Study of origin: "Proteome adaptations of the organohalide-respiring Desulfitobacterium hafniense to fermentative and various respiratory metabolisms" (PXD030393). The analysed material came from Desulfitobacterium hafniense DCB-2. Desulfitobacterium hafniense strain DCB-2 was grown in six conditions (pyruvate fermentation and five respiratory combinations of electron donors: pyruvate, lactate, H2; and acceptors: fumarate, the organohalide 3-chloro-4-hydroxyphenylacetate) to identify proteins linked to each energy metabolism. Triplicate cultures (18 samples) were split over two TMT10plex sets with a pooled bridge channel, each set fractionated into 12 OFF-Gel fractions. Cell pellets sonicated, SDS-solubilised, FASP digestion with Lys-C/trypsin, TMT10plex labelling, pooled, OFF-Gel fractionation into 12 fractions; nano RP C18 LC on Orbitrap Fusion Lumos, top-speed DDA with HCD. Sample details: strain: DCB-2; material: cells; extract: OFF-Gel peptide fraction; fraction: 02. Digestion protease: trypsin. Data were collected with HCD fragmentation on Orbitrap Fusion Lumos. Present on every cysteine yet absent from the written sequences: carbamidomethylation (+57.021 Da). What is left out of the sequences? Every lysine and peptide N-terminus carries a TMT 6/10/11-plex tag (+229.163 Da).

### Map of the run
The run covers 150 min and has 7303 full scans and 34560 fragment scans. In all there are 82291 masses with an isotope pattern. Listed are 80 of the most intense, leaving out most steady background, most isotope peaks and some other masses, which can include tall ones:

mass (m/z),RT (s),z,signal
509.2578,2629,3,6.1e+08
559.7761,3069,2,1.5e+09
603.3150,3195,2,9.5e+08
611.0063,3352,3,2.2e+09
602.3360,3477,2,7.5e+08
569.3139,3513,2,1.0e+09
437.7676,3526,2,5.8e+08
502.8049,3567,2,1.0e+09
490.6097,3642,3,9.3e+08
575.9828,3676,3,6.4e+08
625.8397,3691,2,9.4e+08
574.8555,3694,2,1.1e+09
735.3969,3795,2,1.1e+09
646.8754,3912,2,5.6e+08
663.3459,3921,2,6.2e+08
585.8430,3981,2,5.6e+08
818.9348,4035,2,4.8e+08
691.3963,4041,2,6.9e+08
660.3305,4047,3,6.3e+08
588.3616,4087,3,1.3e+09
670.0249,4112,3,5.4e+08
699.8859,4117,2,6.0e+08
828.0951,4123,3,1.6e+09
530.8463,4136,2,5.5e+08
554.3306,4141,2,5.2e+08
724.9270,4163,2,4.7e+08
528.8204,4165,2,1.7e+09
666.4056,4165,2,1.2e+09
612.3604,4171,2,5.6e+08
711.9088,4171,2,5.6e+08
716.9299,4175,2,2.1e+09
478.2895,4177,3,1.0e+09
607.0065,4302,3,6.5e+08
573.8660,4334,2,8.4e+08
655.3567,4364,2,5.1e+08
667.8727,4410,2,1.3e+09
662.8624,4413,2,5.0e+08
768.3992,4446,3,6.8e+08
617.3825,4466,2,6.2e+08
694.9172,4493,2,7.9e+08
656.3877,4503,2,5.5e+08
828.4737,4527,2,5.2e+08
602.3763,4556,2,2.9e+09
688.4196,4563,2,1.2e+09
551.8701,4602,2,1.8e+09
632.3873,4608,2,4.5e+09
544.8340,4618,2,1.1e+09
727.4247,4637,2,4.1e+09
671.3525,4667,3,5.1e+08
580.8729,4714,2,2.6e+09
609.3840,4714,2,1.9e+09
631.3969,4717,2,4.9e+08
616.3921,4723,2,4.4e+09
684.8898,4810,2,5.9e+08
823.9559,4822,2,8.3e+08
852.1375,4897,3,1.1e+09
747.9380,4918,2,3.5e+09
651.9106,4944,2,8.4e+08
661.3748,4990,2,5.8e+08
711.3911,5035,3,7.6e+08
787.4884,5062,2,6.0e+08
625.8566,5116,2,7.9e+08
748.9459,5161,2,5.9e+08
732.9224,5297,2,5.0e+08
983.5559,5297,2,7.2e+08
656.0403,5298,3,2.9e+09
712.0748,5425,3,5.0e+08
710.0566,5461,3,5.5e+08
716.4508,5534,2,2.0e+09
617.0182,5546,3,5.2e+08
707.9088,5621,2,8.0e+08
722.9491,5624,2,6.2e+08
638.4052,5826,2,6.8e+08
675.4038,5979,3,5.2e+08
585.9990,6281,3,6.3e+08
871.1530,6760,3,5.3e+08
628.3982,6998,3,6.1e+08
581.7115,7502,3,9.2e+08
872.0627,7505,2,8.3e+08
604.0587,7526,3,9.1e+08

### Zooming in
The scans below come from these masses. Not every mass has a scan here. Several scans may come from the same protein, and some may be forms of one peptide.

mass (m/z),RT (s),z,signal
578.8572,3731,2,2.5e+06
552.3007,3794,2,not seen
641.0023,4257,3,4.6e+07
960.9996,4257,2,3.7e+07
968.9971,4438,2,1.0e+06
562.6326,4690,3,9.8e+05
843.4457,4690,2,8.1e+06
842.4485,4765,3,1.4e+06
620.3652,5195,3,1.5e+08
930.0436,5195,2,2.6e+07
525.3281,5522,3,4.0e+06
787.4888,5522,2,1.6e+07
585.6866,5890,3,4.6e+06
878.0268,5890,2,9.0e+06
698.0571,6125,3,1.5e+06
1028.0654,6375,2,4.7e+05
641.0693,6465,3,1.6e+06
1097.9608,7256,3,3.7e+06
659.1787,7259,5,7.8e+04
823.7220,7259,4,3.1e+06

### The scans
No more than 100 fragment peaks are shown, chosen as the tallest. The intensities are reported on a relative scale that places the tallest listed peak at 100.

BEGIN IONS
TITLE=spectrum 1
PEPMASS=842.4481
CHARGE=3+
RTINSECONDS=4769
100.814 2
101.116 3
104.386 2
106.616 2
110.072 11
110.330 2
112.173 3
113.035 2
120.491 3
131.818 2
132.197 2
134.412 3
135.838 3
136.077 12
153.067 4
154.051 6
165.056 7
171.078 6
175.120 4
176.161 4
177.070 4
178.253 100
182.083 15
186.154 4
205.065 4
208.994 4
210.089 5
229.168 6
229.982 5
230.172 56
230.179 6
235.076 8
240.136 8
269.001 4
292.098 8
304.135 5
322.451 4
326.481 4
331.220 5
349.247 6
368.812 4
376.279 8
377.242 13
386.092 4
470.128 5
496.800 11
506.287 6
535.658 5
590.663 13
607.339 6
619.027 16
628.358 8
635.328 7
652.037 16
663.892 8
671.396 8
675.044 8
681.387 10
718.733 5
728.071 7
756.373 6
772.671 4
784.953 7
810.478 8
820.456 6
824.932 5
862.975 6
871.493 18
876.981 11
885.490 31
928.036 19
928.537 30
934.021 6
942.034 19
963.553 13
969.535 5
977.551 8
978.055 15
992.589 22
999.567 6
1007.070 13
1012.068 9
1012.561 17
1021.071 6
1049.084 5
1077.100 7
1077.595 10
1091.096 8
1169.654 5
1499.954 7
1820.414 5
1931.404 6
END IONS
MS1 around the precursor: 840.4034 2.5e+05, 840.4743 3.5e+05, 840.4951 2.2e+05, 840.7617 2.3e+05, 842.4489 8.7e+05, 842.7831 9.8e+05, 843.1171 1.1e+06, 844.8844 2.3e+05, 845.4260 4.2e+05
Marked peaks: {"imm(Y)": 136.08, "y1": 182.08, "cleaved tag": 230.17, "int SM(+15.99)G": 292.10, "int M(+15.99)GV": 304.14, "a1": 349.25, "b1": 377.24, "b4^2": 496.80, "b2": 506.29, "a3": 607.34, "b3": 635.33, "y7": 756.37, "b9^2": 784.95, "b11-NH3^2": 876.98, "b11^2": 885.49, "b12^2": 942.03, "b13^2": 977.55, "b13^2 13C": 978.06, "b4": 992.59, "b14-H2O^2": 1012.07, "b14-NH3^2": 1012.56, "b14^2": 1021.07}
Call: FEEKPPRPESNLASM(+15.99)GVY - secure, 99%

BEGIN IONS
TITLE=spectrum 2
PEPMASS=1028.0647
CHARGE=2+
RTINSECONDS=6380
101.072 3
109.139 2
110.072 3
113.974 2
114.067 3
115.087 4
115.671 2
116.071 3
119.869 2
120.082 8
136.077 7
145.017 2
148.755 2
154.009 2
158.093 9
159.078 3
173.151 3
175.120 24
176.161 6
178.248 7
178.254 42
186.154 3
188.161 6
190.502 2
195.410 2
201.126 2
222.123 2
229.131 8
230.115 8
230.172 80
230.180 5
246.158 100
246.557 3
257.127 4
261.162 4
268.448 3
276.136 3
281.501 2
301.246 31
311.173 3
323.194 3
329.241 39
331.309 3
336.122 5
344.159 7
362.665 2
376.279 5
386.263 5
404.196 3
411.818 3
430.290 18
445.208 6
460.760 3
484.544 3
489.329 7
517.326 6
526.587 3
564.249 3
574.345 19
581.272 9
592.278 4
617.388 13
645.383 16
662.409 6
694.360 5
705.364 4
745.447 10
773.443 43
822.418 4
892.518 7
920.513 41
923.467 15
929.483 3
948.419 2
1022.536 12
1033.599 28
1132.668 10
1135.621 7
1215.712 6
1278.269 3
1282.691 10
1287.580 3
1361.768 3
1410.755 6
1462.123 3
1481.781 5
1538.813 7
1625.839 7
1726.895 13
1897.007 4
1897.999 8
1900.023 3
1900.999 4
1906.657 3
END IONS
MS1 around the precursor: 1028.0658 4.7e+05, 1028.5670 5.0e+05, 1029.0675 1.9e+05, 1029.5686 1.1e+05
Marked peaks: {"imm(Q)": 101.07, "imm(F)": 120.08, "imm(Y)": 136.08, "y1-NH3": 158.09, "y1": 175.12, "int VT": 201.13, "y2-NH3": 229.13, "int TQ": 230.12, "cleaved tag": 230.17, "y2": 246.16, "int GAQ": 257.13, "int FI": 261.16, "int QF": 276.14, "a1": 301.25, "b1": 329.24, "int GYD": 336.12, "y3-NH3": 344.16, "int GAQF": 404.20, "b2": 430.29, "a3": 489.33, "b3": 517.33, "y5-NH3": 564.25, "b4": 574.35, "y5": 581.27, "a5": 617.39, "b5": 645.38, "y6": 694.36, "a6": 745.45, "b6": 773.44, "y7": 822.42, "a7": 892.52, "b7": 920.51, "y8": 923.47, "y9": 1022.54, "b8": 1033.60, "b9": 1132.67, "y10": 1135.62, "b10-H2O": 1215.71, "y11": 1282.69, "b11": 1361.77, "y12": 1410.76, "y13": 1481.78, "y14": 1538.81, "y15": 1625.84, "y16": 1726.90}
Call: VTSGAQFIVTQLGYDAR - secure, 99%

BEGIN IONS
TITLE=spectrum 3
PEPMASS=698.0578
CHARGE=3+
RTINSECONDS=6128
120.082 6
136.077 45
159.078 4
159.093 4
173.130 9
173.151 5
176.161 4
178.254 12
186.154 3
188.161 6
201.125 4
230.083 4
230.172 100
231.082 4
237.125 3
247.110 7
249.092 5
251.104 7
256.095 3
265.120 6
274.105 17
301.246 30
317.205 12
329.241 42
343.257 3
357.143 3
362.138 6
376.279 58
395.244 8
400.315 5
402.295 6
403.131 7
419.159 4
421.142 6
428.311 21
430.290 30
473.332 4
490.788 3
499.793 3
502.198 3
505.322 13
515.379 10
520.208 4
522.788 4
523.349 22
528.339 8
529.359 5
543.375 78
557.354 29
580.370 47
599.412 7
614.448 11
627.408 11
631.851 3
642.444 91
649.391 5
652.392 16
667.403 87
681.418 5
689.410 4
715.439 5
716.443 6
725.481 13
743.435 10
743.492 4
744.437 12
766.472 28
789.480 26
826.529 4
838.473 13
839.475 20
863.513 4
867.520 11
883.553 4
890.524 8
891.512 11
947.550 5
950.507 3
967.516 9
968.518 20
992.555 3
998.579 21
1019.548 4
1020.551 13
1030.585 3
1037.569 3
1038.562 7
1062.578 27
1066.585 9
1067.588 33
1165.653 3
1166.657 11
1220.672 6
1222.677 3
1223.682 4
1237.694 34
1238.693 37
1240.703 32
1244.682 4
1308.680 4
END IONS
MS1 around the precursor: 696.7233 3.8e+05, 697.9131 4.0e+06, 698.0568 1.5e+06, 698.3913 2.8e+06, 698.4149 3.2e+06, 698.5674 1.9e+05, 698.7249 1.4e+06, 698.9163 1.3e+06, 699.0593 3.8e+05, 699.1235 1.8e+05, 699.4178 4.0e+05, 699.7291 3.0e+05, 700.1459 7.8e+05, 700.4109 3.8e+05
Marked peaks: {"imm(F)": 120.08, "imm(Y)": 136.08, "int TG": 159.08, "int TV-CO": 173.13, "int TV": 201.13, "cleaved tag": 230.17, "int M(+15.99)T-H2O": 231.08, "int YT-CO": 237.13, "int YT-H2O": 247.11, "int M(+15.99)T": 249.09, "int TGD-H2O": 256.10, "int YT": 265.12, "int TGD": 274.11, "b1": 317.21, "y1": 376.28, "a2": 402.30, "int M(+15.99)TGD": 421.14, "b2": 430.29, "a3": 515.38, "y2": 523.35, "b3": 543.38, "y3": 580.37, "a4": 614.45, "b4": 642.44, "y4-H2O": 649.39, "y4": 667.40, "b5-CH4SO": 725.48, "y5": 766.47, "b5": 789.48, "b6-CH4SO": 826.53, "y6": 867.52, "b7-CH4SO": 883.55, "b6": 890.52, "b7": 947.55, "b8-CH4SO": 998.58, "y7": 1030.59, "b8": 1062.58, "b10-H2O": 1308.68}
Call: SLLVM(+15.99)TGDYTVSGFK - secure, 99%
Likely also present: VVEWFEK [z=2] - b2 428.31, y2 505.32, b3 557.35, y3 652.39, b4 743.44, y4 838.47, y5 967.52, b6 1019.55, y6 1066.59

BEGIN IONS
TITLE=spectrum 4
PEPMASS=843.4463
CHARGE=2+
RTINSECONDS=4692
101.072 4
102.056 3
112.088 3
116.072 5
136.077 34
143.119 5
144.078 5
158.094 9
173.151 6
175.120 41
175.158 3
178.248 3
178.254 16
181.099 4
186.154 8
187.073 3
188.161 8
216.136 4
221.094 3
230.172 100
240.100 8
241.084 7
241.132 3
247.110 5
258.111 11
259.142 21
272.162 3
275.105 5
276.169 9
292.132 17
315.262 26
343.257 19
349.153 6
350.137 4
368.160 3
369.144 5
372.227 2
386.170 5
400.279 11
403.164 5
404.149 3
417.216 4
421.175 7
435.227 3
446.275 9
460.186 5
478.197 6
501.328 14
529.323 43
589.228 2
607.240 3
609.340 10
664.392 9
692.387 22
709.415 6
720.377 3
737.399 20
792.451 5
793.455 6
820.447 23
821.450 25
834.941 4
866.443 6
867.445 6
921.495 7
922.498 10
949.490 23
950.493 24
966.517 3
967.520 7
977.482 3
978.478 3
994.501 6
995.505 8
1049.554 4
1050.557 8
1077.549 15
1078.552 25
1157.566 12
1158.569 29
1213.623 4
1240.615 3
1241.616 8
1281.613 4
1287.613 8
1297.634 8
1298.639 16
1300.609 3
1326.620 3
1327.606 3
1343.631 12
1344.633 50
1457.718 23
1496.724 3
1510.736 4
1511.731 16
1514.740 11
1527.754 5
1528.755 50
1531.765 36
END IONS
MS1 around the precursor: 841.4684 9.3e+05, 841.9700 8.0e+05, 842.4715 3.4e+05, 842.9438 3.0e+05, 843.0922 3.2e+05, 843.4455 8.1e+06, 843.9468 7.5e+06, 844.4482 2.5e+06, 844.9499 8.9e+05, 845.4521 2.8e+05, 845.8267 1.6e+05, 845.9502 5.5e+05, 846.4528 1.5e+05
Marked peaks: {"imm(Q)": 101.07, "imm(E)": 102.06, "imm(R-NH3)": 112.09, "imm(Y)": 136.08, "y1-NH3": 158.09, "y1": 175.12, "cleaved tag": 230.17, "y2-NH3": 259.14, "int GIT": 272.16, "y2": 276.17, "a1": 315.26, "b1": 343.26, "int QYG": 349.15, "int GEY": 350.14, "int QEQ-H2O": 368.16, "y3-NH3": 372.23, "int QEQ": 386.17, "b2": 400.28, "int EYQ-H2O": 403.16, "int EYQ": 421.18, "int YGIT": 435.23, "y4": 446.28, "int GEYQ": 478.20, "a3": 501.33, "b3": 529.32, "y5": 609.34, "a4": 664.39, "b4": 692.39, "y6-NH3": 720.38, "y6": 737.40, "a5": 792.45, "b5": 820.45, "b5 13C": 821.45, "y7": 866.44, "y7 13C": 867.45, "a6": 921.50, "b6": 949.49, "b6 13C": 950.49, "y8-NH3": 977.48, "y8-NH3 13C": 978.48, "y8": 994.50, "a7": 1049.55, "b7": 1077.55, "y9": 1157.57, "b8": 1240.62, "b9": 1297.63, "y11": 1343.63}
Call: LGEYQEQYGITR - secure, 99%

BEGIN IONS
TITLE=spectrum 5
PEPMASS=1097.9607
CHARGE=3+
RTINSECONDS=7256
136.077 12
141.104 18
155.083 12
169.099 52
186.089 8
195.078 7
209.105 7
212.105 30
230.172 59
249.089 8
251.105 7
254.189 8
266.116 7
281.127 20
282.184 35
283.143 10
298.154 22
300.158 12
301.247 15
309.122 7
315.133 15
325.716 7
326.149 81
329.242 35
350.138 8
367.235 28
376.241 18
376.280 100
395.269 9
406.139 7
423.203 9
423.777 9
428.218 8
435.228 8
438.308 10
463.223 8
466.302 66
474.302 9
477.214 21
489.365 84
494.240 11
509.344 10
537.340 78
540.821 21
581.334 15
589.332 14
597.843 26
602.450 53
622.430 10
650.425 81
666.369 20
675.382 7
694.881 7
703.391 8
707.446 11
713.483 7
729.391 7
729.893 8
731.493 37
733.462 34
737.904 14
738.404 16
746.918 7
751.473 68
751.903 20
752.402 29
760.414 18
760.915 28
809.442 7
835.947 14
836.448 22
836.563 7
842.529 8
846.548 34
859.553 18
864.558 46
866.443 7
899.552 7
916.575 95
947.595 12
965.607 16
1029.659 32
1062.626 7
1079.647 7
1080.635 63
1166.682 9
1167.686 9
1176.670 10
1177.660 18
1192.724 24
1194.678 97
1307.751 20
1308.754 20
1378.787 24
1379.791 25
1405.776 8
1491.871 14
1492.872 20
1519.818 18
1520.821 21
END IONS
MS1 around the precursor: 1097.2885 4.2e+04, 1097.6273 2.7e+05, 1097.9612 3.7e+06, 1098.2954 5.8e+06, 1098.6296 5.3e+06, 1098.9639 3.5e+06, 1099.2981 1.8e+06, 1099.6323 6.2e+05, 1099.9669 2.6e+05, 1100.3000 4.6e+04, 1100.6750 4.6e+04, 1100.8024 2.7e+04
Marked peaks: {"imm(Y)": 136.08, "int PA-CO": 141.10, "int PG": 155.08, "int PA": 169.10, "int GQ": 186.09, "int HA": 209.11, "int NP": 212.11, "cleaved tag": 230.17, "int PAI": 282.18, "int NPA": 283.14, "int LAD": 300.16, "a1": 301.25, "int GQE": 315.13, "b4^2": 325.72, "int NPGG": 326.15, "b1": 329.24, "int ADY": 350.14, "b5-H2O^2": 367.24, "b5^2": 376.24, "y1": 376.28, "int PAIL": 395.27, "int PGGNP": 423.20, "b6-H2O^2": 423.78, "int LGQE": 428.22, "a2": 438.31, "int LADY": 463.22, "b2": 466.30, "b7-H2O^2": 474.30, "y2": 489.37, "int PGGNPA": 494.24, "a3": 509.34, "b3": 537.34, "b8^2": 540.82, "int PAILAD": 581.33, "b9-NH3^2": 589.33, "b9^2": 597.84, "y3": 602.45, "a4": 622.43, "b4": 650.43, "b11-NH3^2": 666.37, "b12-NH3^2": 694.88, "b12^2": 703.39, "y4-H2O": 713.48, "y4": 731.49, "b5-H2O": 733.46, "b5": 751.47, "b13-NH3^2": 751.90, "b13-NH3^2 13C": 752.40, "b13^2": 760.41, "b13^2 13C": 760.92, "b15-NH3^2": 835.95, "b15-NH3^2 13C": 836.45, "a6": 836.56, "y5-NH3": 842.53, "b6-H2O": 846.55, "y5": 859.55, "b6": 864.56, "y6-NH3": 899.55, "y6": 916.58, "b7-H2O": 947.60, "b7": 965.61, "y7": 1029.66, "b8-H2O": 1062.63, "b8": 1080.64, "a9": 1166.68, "a9 13C": 1167.69, "b9-H2O": 1176.67, "b9-NH3": 1177.66, "y8": 1192.72, "b9": 1194.68, "y9": 1307.75, "y9 13C": 1308.75, "y10": 1378.79, "y10 13C": 1379.79, "b12": 1405.78, "y11": 1491.87, "y11 13C": 1492.87, "b13": 1519.82, "b13 13C": 1520.82}
Call: VHALTITDNPGGNPAILADYLGQEILK - secure, 99%

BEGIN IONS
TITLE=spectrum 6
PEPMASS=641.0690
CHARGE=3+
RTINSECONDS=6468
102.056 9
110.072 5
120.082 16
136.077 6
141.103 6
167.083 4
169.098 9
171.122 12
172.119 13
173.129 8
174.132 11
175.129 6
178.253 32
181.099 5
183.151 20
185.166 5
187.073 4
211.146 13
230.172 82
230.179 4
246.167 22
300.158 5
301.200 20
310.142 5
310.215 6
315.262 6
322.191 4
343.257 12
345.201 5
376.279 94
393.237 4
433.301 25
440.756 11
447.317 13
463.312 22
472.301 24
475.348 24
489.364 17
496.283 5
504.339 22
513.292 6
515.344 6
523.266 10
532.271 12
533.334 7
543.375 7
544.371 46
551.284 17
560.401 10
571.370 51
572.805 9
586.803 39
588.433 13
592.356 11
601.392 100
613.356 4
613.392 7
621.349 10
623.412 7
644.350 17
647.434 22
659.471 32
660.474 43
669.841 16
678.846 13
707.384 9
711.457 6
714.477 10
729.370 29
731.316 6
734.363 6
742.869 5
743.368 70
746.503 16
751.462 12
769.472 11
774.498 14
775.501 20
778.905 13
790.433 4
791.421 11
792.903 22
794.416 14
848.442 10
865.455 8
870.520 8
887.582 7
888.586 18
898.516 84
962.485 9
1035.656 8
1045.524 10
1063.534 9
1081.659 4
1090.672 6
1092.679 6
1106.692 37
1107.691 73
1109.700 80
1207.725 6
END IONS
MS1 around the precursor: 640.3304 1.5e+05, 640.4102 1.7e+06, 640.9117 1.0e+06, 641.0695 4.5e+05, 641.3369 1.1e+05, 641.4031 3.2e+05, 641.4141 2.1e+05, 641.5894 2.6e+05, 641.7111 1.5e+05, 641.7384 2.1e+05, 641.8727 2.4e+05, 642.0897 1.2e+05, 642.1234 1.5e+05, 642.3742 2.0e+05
Marked peaks: {"imm(E)": 102.06, "cleaved tag": 230.17, "y4^2": 301.20, "int PLV": 310.22, "a1": 315.26, "b1": 343.26, "y1": 376.28, "y2": 433.30, "b2": 472.30, "y3": 504.34, "a3": 543.38, "b3": 571.37, "y4": 601.39, "y5": 714.48, "b5-H2O": 751.46, "b5": 769.47, "a6": 870.52, "b6": 898.52, "b9": 1207.73}
Call: LEVPTEPLVIPAGK - secure, 99%
Likely also present: EVGEFGNTIVSALK [z=3] - y2 489.36, y3 560.40, b4 644.35, y4 647.43, y5 746.50, b5 791.42, b6 848.44, b7 962.49, b8 1063.53

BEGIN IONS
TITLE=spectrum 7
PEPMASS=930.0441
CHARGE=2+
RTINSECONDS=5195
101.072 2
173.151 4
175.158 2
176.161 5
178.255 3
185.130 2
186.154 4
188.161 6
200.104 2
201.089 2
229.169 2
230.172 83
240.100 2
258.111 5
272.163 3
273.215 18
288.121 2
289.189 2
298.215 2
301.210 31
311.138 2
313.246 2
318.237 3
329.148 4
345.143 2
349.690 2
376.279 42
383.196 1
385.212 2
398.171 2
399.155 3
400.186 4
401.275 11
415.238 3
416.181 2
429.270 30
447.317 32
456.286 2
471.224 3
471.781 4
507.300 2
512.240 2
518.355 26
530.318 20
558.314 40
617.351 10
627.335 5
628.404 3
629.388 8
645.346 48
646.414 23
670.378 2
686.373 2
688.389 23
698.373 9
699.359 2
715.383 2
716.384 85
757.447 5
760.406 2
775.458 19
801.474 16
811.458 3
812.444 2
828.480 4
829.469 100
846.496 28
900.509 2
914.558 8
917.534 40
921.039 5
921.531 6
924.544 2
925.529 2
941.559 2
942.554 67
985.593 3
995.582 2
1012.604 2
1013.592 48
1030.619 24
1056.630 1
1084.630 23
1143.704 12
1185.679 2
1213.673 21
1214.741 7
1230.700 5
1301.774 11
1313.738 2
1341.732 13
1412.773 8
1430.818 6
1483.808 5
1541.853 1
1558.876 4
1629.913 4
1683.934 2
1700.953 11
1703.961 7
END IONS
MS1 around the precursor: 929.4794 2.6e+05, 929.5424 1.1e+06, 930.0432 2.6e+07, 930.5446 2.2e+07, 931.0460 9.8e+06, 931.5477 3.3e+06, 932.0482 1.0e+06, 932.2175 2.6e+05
Marked peaks: {"imm(Q)": 101.07, "int AL": 185.13, "int QA": 200.10, "int AE": 201.09, "cleaved tag": 230.17, "int QE-H2O": 240.10, "int QE": 258.11, "int SAL": 272.16, "a1": 273.22, "int ESA": 288.12, "int ALL": 298.22, "b1": 301.21, "int AEQ-H2O": 311.14, "int AEQ": 329.15, "int QES": 345.14, "y1": 376.28, "int LAAE": 385.21, "int AAEQ": 400.19, "a2": 401.28, "int QESA": 416.18, "b2": 429.27, "y2": 447.32, "y8-NH3^2": 507.30, "y3": 518.36, "a3": 530.32, "b3": 558.31, "a4": 617.35, "b4-H2O": 627.34, "y4-H2O": 628.40, "y4-NH3": 629.39, "b4": 645.35, "y4": 646.41, "a5": 688.39, "b5-H2O": 698.37, "b5-NH3": 699.36, "b5": 716.38, "y5-H2O": 757.45, "y5": 775.46, "a6": 801.47, "b6-H2O": 811.46, "b6-NH3": 812.44, "y6-H2O": 828.48, "b6": 829.47, "y6": 846.50, "y7-NH3": 900.51, "a7": 914.56, "y7": 917.53, "precursor-H2O^2": 921.04, "precursor-NH3^2": 921.53, "b7-H2O": 924.54, "b7-NH3": 925.53, "b7": 942.55, "a8": 985.59, "b8-H2O": 995.58, "y8-H2O": 1012.60, "b8": 1013.59, "y8": 1030.62, "a9": 1056.63, "b9": 1084.63, "y9": 1143.70, "a10": 1185.68, "b10": 1213.67, "y10": 1214.74, "y11": 1301.77, "a11": 1313.74, "b11": 1341.73, "b12": 1412.77, "y12": 1430.82, "b13": 1483.81, "y13-NH3": 1541.85, "y13": 1558.88}
Call: AQESALLAAEQAAK - secure, 99%

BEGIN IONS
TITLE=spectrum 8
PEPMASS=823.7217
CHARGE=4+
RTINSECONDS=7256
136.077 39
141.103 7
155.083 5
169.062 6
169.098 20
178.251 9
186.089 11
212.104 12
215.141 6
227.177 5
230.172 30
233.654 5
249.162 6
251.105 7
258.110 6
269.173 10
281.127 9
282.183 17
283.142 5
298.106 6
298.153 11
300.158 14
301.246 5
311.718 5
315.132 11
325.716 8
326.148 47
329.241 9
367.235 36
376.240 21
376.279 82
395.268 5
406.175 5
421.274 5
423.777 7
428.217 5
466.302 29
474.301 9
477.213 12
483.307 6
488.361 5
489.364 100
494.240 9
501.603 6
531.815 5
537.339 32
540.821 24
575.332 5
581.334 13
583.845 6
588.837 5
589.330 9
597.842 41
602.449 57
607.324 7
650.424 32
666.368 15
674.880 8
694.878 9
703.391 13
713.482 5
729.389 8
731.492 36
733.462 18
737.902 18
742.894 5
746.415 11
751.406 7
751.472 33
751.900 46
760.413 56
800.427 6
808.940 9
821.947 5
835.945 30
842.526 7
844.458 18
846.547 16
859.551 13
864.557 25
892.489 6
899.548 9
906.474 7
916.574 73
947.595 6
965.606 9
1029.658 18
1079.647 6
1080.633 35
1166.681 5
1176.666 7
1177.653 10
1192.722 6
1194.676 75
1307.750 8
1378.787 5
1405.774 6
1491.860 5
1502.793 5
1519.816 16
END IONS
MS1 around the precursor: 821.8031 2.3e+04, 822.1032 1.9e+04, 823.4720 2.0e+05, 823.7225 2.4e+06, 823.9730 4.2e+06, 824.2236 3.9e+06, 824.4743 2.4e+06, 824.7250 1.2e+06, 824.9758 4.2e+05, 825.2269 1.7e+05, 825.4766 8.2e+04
The same neutral mass as scan 5, in a different charge state and at about the same time. Recurring here: that scan's y3, y4, y5, y6, y7, y8, y9 and y10.
Marked peaks: {"imm(Y)": 136.08, "int PA-CO": 141.10, "int PG": 155.08, "int PA": 169.10, "int GQ": 186.09, "int NP": 212.10, "int LT": 215.14, "int IL": 227.18, "cleaved tag": 230.17, "b2^2": 233.65, "int QE": 258.11, "b3^2": 269.17, "int PAI": 282.18, "int NPA": 283.14, "int LAD": 300.16, "a1": 301.25, "int GQE": 315.13, "b4^2": 325.72, "int NPGG": 326.15, "b1": 329.24, "b5-H2O^2": 367.24, "b5^2": 376.24, "y1": 376.28, "int PAIL": 395.27, "y5-H2O^2": 421.27, "b6-H2O^2": 423.78, "int LGQE": 428.22, "b2": 466.30, "b7-H2O^2": 474.30, "b7^2": 483.31, "y2": 489.36, "int PGGNPA": 494.24, "b8-H2O^2": 531.82, "b3": 537.34, "b8^2": 540.82, "int PAILAD": 581.33, "b9-H2O^2": 588.84, "b9-NH3^2": 589.33, "b9^2": 597.84, "y3": 602.45, "b4": 650.42, "b11-NH3^2": 666.37, "b11^2": 674.88, "b12-NH3^2": 694.88, "b12^2": 703.39, "y4-H2O": 713.48, "y4": 731.49, "b5-H2O": 733.46, "b13-H2O^2": 751.41, "b5": 751.47, "b13-NH3^2": 751.90, "b13^2": 760.41, "b14-NH3^2": 800.43, "b14^2": 808.94, "b15-NH3^2": 835.95, "y5-NH3": 842.53, "b15^2": 844.46, "b6-H2O": 846.55, "y5": 859.55, "b6": 864.56, "b16-NH3^2": 892.49, "y6-NH3": 899.55, "y6": 916.57, "b7-H2O": 947.60, "b7": 965.61, "y7": 1029.66, "b8": 1080.63, "a9": 1166.68, "b9-H2O": 1176.67, "b9-NH3": 1177.65, "y8": 1192.72, "b9": 1194.68, "y9": 1307.75, "y10": 1378.79, "b12": 1405.77, "b13-NH3": 1502.79, "b13": 1519.82}
Call: VHALTITDNPGGNPAILADYLGQEILK - secure, 99%

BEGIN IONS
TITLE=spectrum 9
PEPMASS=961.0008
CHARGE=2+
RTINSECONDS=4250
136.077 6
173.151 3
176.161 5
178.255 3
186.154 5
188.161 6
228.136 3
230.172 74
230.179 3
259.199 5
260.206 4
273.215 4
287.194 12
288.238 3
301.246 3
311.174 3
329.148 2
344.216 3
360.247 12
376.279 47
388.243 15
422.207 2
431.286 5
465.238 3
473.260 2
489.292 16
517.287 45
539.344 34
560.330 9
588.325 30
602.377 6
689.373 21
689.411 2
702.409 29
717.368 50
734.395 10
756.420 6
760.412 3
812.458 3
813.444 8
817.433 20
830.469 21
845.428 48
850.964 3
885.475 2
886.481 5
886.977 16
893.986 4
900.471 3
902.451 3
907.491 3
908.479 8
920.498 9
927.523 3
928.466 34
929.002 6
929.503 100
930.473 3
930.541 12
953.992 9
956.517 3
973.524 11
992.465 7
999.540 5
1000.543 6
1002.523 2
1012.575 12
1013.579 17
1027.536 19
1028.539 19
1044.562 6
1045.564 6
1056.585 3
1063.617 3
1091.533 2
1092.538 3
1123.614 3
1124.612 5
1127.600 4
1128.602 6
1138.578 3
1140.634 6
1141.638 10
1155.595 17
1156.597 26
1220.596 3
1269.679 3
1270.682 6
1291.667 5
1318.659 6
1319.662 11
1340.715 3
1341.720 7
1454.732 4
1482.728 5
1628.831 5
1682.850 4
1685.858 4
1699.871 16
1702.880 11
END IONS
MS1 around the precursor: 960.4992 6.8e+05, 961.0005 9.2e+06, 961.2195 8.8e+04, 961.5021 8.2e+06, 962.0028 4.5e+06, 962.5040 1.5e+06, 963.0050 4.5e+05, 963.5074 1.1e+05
Marked peaks: {"imm(Y)": 136.08, "cleaved tag": 230.17, "a1": 259.20, "b1": 287.19, "int AEQ": 329.15, "a2": 360.25, "y1": 376.28, "b2": 388.24, "a3": 489.29, "b3": 517.29, "y2": 539.34, "a4": 560.33, "b4": 588.33, "a5": 689.37, "y3": 702.41, "b5": 717.37, "y4-H2O": 812.46, "y4-NH3": 813.44, "a6": 817.43, "y4": 830.47, "b6": 845.43, "b7-CH4SO": 928.47, "precursor-CH4SO^2": 929.00, "b7": 992.47, "y6-CH4SO": 1012.58, "b8-CH4SO": 1027.54, "b8-CH4SO 13C": 1028.54, "b8": 1091.53, "b8 13C": 1092.54, "y7-CH4SO": 1140.63, "b9-CH4SO": 1155.60, "y8-CH4SO": 1269.68, "b10-CH4SO": 1318.66, "y9-CH4SO": 1340.72}
Call: GTEAEQM(+15.99)VQYYK - secure, 99%

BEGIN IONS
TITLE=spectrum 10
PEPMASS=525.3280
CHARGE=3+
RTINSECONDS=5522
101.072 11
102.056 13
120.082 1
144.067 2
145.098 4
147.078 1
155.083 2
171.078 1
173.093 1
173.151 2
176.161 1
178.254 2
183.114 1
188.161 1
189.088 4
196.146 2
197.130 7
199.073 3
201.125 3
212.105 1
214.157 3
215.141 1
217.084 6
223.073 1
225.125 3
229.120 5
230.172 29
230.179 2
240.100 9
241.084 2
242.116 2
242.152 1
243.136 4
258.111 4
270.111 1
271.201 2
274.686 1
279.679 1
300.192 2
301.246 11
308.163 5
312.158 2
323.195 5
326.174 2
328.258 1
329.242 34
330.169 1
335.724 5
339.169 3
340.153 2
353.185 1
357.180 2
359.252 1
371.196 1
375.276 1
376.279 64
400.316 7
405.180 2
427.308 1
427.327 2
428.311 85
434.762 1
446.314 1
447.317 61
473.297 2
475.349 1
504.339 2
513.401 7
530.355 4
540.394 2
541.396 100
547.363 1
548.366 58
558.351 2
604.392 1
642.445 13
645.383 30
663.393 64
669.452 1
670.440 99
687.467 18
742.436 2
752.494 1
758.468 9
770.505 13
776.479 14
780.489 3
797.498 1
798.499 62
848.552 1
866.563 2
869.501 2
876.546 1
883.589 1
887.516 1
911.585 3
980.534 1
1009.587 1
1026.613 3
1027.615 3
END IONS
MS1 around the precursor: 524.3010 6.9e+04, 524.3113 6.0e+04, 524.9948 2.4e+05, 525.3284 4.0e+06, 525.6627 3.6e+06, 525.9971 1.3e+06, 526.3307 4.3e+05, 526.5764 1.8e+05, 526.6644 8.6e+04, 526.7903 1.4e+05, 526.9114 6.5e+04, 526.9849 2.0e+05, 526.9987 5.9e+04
Marked peaks: {"imm(Q)": 101.07, "imm(E)": 102.06, "int TA-CO": 145.10, "int TA-H2O": 155.08, "int TA": 173.09, "int DT-CO": 189.09, "int DT-H2O": 199.07, "int LD-CO": 201.13, "int QL-CO": 214.16, "int LE-CO": 215.14, "int DT": 217.08, "int LE-H2O": 225.13, "int LD": 229.12, "cleaved tag": 230.17, "int EQ-H2O": 240.10, "int QL": 242.15, "int LE": 243.14, "int EQ": 258.11, "y3^2": 274.69, "a1": 301.25, "int LDT-H2O": 312.16, "y4-H2O^2": 323.20, "b1": 329.24, "int LDT": 330.17, "int LEQ-H2O": 353.19, "int QLD": 357.18, "y1-NH3": 359.25, "int LEQ": 371.20, "y1": 376.28, "a2": 400.32, "b2": 428.31, "y2": 447.32, "a3": 513.40, "y3-H2O": 530.36, "b3": 541.40, "y3": 548.37, "a4": 642.45, "y4-H2O": 645.38, "y4": 663.39, "b4": 670.44, "y5-H2O": 758.47, "a5": 770.51, "y5": 776.48, "b5-H2O": 780.49, "b5": 798.50, "a6": 883.59, "y6-NH3": 887.52, "b6": 911.59, "b7-NH3": 1009.59, "b7": 1026.61, "b7 13C": 1027.62}
Call: VVLEQLDTAK - secure, 99%

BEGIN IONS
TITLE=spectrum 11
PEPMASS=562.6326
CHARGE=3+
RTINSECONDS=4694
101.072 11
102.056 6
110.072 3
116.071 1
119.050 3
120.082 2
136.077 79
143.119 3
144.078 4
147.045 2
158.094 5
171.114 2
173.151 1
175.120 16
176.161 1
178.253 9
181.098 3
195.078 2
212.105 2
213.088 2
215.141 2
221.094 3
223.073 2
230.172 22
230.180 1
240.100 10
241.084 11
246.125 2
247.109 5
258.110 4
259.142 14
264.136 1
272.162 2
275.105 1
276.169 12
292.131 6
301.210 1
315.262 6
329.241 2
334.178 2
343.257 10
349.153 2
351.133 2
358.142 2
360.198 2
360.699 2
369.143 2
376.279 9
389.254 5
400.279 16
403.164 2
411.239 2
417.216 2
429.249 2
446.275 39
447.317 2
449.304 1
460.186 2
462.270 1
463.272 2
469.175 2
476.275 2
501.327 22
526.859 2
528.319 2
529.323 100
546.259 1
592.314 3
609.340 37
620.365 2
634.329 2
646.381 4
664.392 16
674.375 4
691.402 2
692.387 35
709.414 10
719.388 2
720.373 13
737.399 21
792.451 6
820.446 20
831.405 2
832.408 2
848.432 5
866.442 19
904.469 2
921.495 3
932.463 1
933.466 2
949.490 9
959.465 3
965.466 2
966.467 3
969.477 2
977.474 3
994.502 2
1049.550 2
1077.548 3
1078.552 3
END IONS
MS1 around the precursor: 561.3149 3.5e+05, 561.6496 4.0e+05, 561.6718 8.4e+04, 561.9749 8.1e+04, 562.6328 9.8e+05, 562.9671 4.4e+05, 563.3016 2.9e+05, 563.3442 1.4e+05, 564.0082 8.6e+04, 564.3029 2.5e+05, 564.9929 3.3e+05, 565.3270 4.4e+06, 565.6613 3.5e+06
Same neutral mass as scan 4, at another charge and at about the same time. The peaks in common include that scan's b7, y1, y2, y4, y5, y6, y7 and y8.
Marked peaks: {"imm(Q)": 101.07, "imm(E)": 102.06, "imm(Y)": 136.08, "int GI-CO": 143.12, "y1-NH3": 158.09, "int GI": 171.11, "y1": 175.12, "int IT": 215.14, "int YG": 221.09, "cleaved tag": 230.17, "int QE-H2O": 240.10, "int QE": 258.11, "y2-NH3": 259.14, "int YQ-CO": 264.14, "int GIT": 272.16, "y2": 276.17, "int YQ": 292.13, "a1": 315.26, "int YGI": 334.18, "b1": 343.26, "int QYG": 349.15, "y6-H2O^2": 360.20, "y3": 389.25, "b2": 400.28, "y4-NH3": 429.25, "y4": 446.28, "a3": 501.33, "b3": 529.32, "y5-NH3": 592.31, "y5": 609.34, "a4": 664.39, "b4-H2O": 674.38, "b4": 692.39, "y6-H2O": 719.39, "y6-NH3": 720.37, "y6": 737.40, "a5": 792.45, "b5": 820.45, "y7-H2O": 848.43, "y7": 866.44, "a6": 921.50, "b6-NH3": 932.46, "b6": 949.49, "y8-NH3": 977.47, "y8": 994.50, "a7": 1049.55, "b7": 1077.55, "b7 13C": 1078.55}
Call: LGEYQEQYGITR - secure, 99%

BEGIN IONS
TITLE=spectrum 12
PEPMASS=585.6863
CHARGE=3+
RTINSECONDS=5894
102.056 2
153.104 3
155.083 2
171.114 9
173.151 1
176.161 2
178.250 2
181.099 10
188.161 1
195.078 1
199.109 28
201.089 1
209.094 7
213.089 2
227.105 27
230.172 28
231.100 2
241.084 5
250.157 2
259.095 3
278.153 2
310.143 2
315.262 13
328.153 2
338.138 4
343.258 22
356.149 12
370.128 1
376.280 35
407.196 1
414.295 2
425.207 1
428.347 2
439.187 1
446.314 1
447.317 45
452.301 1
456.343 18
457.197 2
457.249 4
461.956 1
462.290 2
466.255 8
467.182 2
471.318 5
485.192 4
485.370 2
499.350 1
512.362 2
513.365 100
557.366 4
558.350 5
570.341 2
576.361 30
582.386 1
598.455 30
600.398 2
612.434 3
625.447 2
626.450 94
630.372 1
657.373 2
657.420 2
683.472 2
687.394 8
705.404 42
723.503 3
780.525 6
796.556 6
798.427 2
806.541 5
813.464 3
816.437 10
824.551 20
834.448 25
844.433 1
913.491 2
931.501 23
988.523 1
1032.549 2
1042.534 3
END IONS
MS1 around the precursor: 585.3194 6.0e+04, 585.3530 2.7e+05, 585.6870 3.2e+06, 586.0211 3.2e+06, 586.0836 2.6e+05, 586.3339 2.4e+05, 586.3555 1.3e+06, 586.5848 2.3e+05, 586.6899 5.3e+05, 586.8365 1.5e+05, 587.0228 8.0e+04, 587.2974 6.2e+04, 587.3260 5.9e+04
Marked peaks: {"imm(E)": 102.06, "int LG": 171.11, "int PT-H2O": 181.10, "int PT": 199.11, "int EA": 201.09, "int PE-H2O": 209.09, "int PE": 227.11, "cleaved tag": 230.17, "int EE-CO": 231.10, "int EE-H2O": 241.08, "int EE": 259.10, "int TPE-H2O": 310.14, "a1": 315.26, "int TPE": 328.15, "int PEE-H2O": 338.14, "b1": 343.26, "int PEE": 356.15, "y1": 376.28, "int PTPE": 425.21, "a2": 428.35, "y2": 447.32, "b2": 456.34, "int TPEE": 457.20, "y6-H2O^2": 457.25, "y6^2": 466.26, "int PEEE": 485.19, "a3": 485.37, "b3": 513.37, "y3-H2O": 558.35, "y3": 576.36, "a4": 598.46, "b4": 626.45, "y4-H2O": 687.39, "y4": 705.40, "b5": 723.50, "a6": 796.56, "b6-H2O": 806.54, "y5-H2O": 816.44, "b6": 824.55, "y5": 834.45, "y6-H2O": 913.49, "y6": 931.50, "y7": 1032.55}
Call: ILGIPTPEEEAK - secure, 99%
Likely also present: GIVTISSGDIAEGVGVSPAQVR [z=4] - b3 499.35, y5 570.34, b4 600.40, y6 657.37, y8 813.46

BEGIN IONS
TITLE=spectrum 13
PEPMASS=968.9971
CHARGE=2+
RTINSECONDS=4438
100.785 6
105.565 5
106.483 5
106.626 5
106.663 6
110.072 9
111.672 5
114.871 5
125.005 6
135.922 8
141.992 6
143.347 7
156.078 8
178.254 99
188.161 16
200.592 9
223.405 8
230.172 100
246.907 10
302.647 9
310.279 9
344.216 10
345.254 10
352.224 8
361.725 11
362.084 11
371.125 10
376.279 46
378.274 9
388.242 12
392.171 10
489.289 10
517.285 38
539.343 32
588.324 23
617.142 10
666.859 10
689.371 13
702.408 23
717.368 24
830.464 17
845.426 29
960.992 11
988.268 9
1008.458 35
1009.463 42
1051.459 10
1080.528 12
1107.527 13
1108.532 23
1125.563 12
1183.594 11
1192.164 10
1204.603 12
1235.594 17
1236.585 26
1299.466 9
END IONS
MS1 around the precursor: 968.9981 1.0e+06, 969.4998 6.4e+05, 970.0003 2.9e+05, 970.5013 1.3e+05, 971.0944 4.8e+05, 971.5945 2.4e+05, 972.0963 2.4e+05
Relative to scan 9, the neutral mass is about 15.99 Da heavier. The peaks in common include that scan's b3, b4, b5, b6, y1, y2, y3 and y4. Moved by the same mass: that scan's b7 to 1008.46, b8 to 1107.53.
Marked peaks: {"cleaved tag": 230.17, "y1": 376.28, "b2": 388.24, "a3": 489.29, "b3": 517.29, "y2": 539.34, "b4": 588.32, "a5": 689.37, "y3": 702.41, "b5": 717.37, "y4": 830.46, "b6": 845.43, "b7": 1008.46, "b7 13C": 1009.46, "b8": 1107.53, "b9": 1235.59}
Call: GTEAEQM(+31.99)VQYYK - probable, 90%

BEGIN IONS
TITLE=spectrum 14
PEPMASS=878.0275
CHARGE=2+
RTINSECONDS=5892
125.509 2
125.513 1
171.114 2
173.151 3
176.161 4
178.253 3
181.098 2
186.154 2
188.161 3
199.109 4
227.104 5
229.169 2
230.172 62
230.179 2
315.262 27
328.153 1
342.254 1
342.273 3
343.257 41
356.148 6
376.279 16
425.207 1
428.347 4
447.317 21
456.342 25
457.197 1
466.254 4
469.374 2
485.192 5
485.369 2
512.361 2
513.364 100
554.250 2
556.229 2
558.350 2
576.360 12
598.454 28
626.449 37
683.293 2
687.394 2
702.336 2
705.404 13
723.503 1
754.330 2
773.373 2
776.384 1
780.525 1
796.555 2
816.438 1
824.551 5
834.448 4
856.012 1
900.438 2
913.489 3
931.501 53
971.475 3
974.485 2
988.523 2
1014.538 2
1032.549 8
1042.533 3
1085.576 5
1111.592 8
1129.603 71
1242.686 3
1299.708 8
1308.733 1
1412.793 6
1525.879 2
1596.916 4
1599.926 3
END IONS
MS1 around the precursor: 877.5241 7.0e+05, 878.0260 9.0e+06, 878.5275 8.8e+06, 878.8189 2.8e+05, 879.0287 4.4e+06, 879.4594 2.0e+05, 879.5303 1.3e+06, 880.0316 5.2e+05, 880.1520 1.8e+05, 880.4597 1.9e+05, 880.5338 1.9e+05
Same neutral mass as scan 12, at another charge and at about the same time. Shared peaks include scan 12's y1, y2, y3, y4, y5, y6, y6^2 and y7.
Marked peaks: {"int LG": 171.11, "int PT-H2O": 181.10, "int PT": 199.11, "int PE": 227.10, "cleaved tag": 230.17, "a1": 315.26, "int TPE": 328.15, "b1": 343.26, "int PEE": 356.15, "y1": 376.28, "int PTPE": 425.21, "a2": 428.35, "y2": 447.32, "b2": 456.34, "int TPEE": 457.20, "y6^2": 466.25, "int PEEE": 485.19, "a3": 485.37, "b3": 513.36, "int PTPEE": 554.25, "int PEEEA": 556.23, "y3-H2O": 558.35, "y3": 576.36, "a4": 598.45, "b4": 626.45, "int PTPEEE": 683.29, "y4-H2O": 687.39, "y4": 705.40, "b5": 723.50, "a6": 796.56, "y5-H2O": 816.44, "b6": 824.55, "y5": 834.45, "y6-H2O": 913.49, "y6": 931.50, "y7-H2O": 1014.54, "y7": 1032.55, "y8-H2O": 1111.59, "y8": 1129.60, "y9": 1242.69, "y10": 1299.71, "b10": 1308.73, "y11": 1412.79}
Call: ILGIPTPEEEAK - secure, 99%

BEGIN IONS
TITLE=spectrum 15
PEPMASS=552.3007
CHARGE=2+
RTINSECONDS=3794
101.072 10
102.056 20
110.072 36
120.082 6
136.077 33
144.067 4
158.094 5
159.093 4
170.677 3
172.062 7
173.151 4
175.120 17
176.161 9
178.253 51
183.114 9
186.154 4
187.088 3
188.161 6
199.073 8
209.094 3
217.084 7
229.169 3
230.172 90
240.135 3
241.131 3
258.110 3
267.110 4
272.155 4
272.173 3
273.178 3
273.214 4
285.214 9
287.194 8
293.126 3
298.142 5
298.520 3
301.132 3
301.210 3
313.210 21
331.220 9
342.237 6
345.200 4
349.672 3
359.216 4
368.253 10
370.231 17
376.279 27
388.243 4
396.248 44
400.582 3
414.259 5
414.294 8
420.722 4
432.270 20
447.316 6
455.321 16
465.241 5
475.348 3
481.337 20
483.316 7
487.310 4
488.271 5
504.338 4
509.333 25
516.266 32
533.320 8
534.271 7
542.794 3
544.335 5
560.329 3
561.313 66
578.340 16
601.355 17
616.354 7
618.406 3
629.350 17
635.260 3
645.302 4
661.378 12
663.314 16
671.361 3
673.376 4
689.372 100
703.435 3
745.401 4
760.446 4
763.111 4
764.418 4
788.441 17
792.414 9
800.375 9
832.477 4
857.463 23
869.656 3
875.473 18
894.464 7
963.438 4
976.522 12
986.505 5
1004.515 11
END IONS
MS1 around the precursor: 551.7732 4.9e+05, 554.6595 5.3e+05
Marked peaks: nothing assigned
Call: no reliable match

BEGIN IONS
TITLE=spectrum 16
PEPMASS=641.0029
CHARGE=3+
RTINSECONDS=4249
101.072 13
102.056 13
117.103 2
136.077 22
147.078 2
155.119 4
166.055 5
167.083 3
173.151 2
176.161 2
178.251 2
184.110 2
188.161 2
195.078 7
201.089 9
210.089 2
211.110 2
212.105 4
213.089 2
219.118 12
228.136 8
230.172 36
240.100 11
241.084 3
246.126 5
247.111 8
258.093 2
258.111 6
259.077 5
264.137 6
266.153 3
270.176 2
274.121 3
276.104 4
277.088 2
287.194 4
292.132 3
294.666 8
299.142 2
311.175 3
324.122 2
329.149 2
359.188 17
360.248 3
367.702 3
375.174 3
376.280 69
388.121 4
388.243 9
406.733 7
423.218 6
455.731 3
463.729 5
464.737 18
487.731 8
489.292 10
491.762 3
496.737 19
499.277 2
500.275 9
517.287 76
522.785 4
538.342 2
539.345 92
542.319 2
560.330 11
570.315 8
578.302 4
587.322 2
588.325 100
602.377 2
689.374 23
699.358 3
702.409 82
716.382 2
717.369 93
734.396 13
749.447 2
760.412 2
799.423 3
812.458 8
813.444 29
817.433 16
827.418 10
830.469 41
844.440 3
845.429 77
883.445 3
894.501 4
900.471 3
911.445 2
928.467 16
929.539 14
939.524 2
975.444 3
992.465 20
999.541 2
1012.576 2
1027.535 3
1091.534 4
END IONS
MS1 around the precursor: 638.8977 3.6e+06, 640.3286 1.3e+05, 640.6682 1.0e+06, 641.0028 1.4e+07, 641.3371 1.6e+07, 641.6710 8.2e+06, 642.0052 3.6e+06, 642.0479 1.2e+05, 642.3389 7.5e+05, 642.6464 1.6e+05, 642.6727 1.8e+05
The same neutral mass as scan 9, in a different charge state and at about the same time. The peaks in common include that scan's b5, b6, b7, b8, y1, y2, y3 and y4.
Marked peaks: {"imm(Q)": 101.07, "imm(E)": 102.06, "imm(Y)": 136.08, "int EA": 201.09, "int VQ": 228.14, "cleaved tag": 230.17, "int EQ-H2O": 240.10, "int EQ": 258.11, "int QY-CO": 264.14, "y2^2": 270.18, "int QM(+15.99)": 276.10, "b1": 287.19, "int QY": 292.13, "int AEQ": 329.15, "a2": 360.25, "int QM(+15.99)V": 375.17, "y1": 376.28, "b2": 388.24, "a3": 489.29, "b3-H2O": 499.28, "b3": 517.29, "y2": 539.35, "a4": 560.33, "b4-H2O": 570.32, "b4": 588.33, "a5": 689.37, "b5-H2O": 699.36, "y3": 702.41, "b5": 717.37, "y4-H2O": 812.46, "y4-NH3": 813.44, "a6": 817.43, "b6-H2O": 827.42, "y4": 830.47, "b6": 845.43, "b7-CH4SO": 928.47, "y5": 929.54, "b7-NH3": 975.44, "b7": 992.47, "y6-CH4SO": 1012.58, "b8-CH4SO": 1027.54, "b8": 1091.53}
Call: GTEAEQM(+15.99)VQYYK - secure, 99%

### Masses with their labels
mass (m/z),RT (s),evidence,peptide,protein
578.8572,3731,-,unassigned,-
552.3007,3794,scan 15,unassigned,-
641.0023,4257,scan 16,GTEAEQM(+15.99)VQYYK,Methylenetetrahydrofolate reductase (B8FY41)
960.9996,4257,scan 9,GTEAEQM(+15.99)VQYYK,Methylenetetrahydrofolate reductase (B8FY41)
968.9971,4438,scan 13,GTEAEQM(+31.99)VQYYK,Methylenetetrahydrofolate reductase (B8FY41)
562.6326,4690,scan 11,LGEYQEQYGITR,DUF881 domain-containing protein (B8FZD2)
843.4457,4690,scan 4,LGEYQEQYGITR,DUF881 domain-containing protein (B8FZD2)
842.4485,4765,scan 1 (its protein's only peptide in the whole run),FEEKPPRPESNLASM(+15.99)GVY,glgC (rests on one peptide)
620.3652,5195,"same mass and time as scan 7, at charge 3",AQESALLAAEQAAK,Methylenetetrahydrofolate reductase (B8FY41)
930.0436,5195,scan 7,AQESALLAAEQAAK,Methylenetetrahydrofolate reductase (B8FY41)
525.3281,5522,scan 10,VVLEQLDTAK,DUF881 domain-containing protein (B8FZD2)
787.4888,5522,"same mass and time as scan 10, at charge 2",VVLEQLDTAK,DUF881 domain-containing protein (B8FZD2)
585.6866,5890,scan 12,ILGIPTPEEEAK,Methylenetetrahydrofolate reductase (B8FY41)
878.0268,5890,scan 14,ILGIPTPEEEAK,Methylenetetrahydrofolate reductase (B8FY41)
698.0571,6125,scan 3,SLLVM(+15.99)TGDYTVSGFK,Methylenetetrahydrofolate reductase (B8FY41)
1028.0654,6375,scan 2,VTSGAQFIVTQLGYDAR,Methylenetetrahydrofolate reductase (B8FY41)
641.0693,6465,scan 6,LEVPTEPLVIPAGK,DUF881 domain-containing protein (B8FZD2)
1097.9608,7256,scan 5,VHALTITDNPGGNPAILADYLGQEILK,Methylenetetrahydrofolate reductase (B8FY41)
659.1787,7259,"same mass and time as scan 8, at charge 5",VHALTITDNPGGNPAILADYLGQEILK,Methylenetetrahydrofolate reductase (B8FY41)
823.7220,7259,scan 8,VHALTITDNPGGNPAILADYLGQEILK,Methylenetetrahydrofolate reductase (B8FY41)

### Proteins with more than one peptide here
- Scans 2, 3, 5, 7, 8, 9, 12, 13, 14 and 16: 6 peptides of Methylenetetrahydrofolate reductase (Dhaf_0077, B8FY41). These scans cover residues 31-44, 48-74, 107-121, 173-184, 189-205 and 504-515 of its 523 residues.
- Scans 4, 6, 10 and 11: 3 peptides of DUF881 domain-containing protein (Dhaf_0147, B8FZD2). These scans cover residues 78-87, 196-207 and 209-222 of its 236 residues.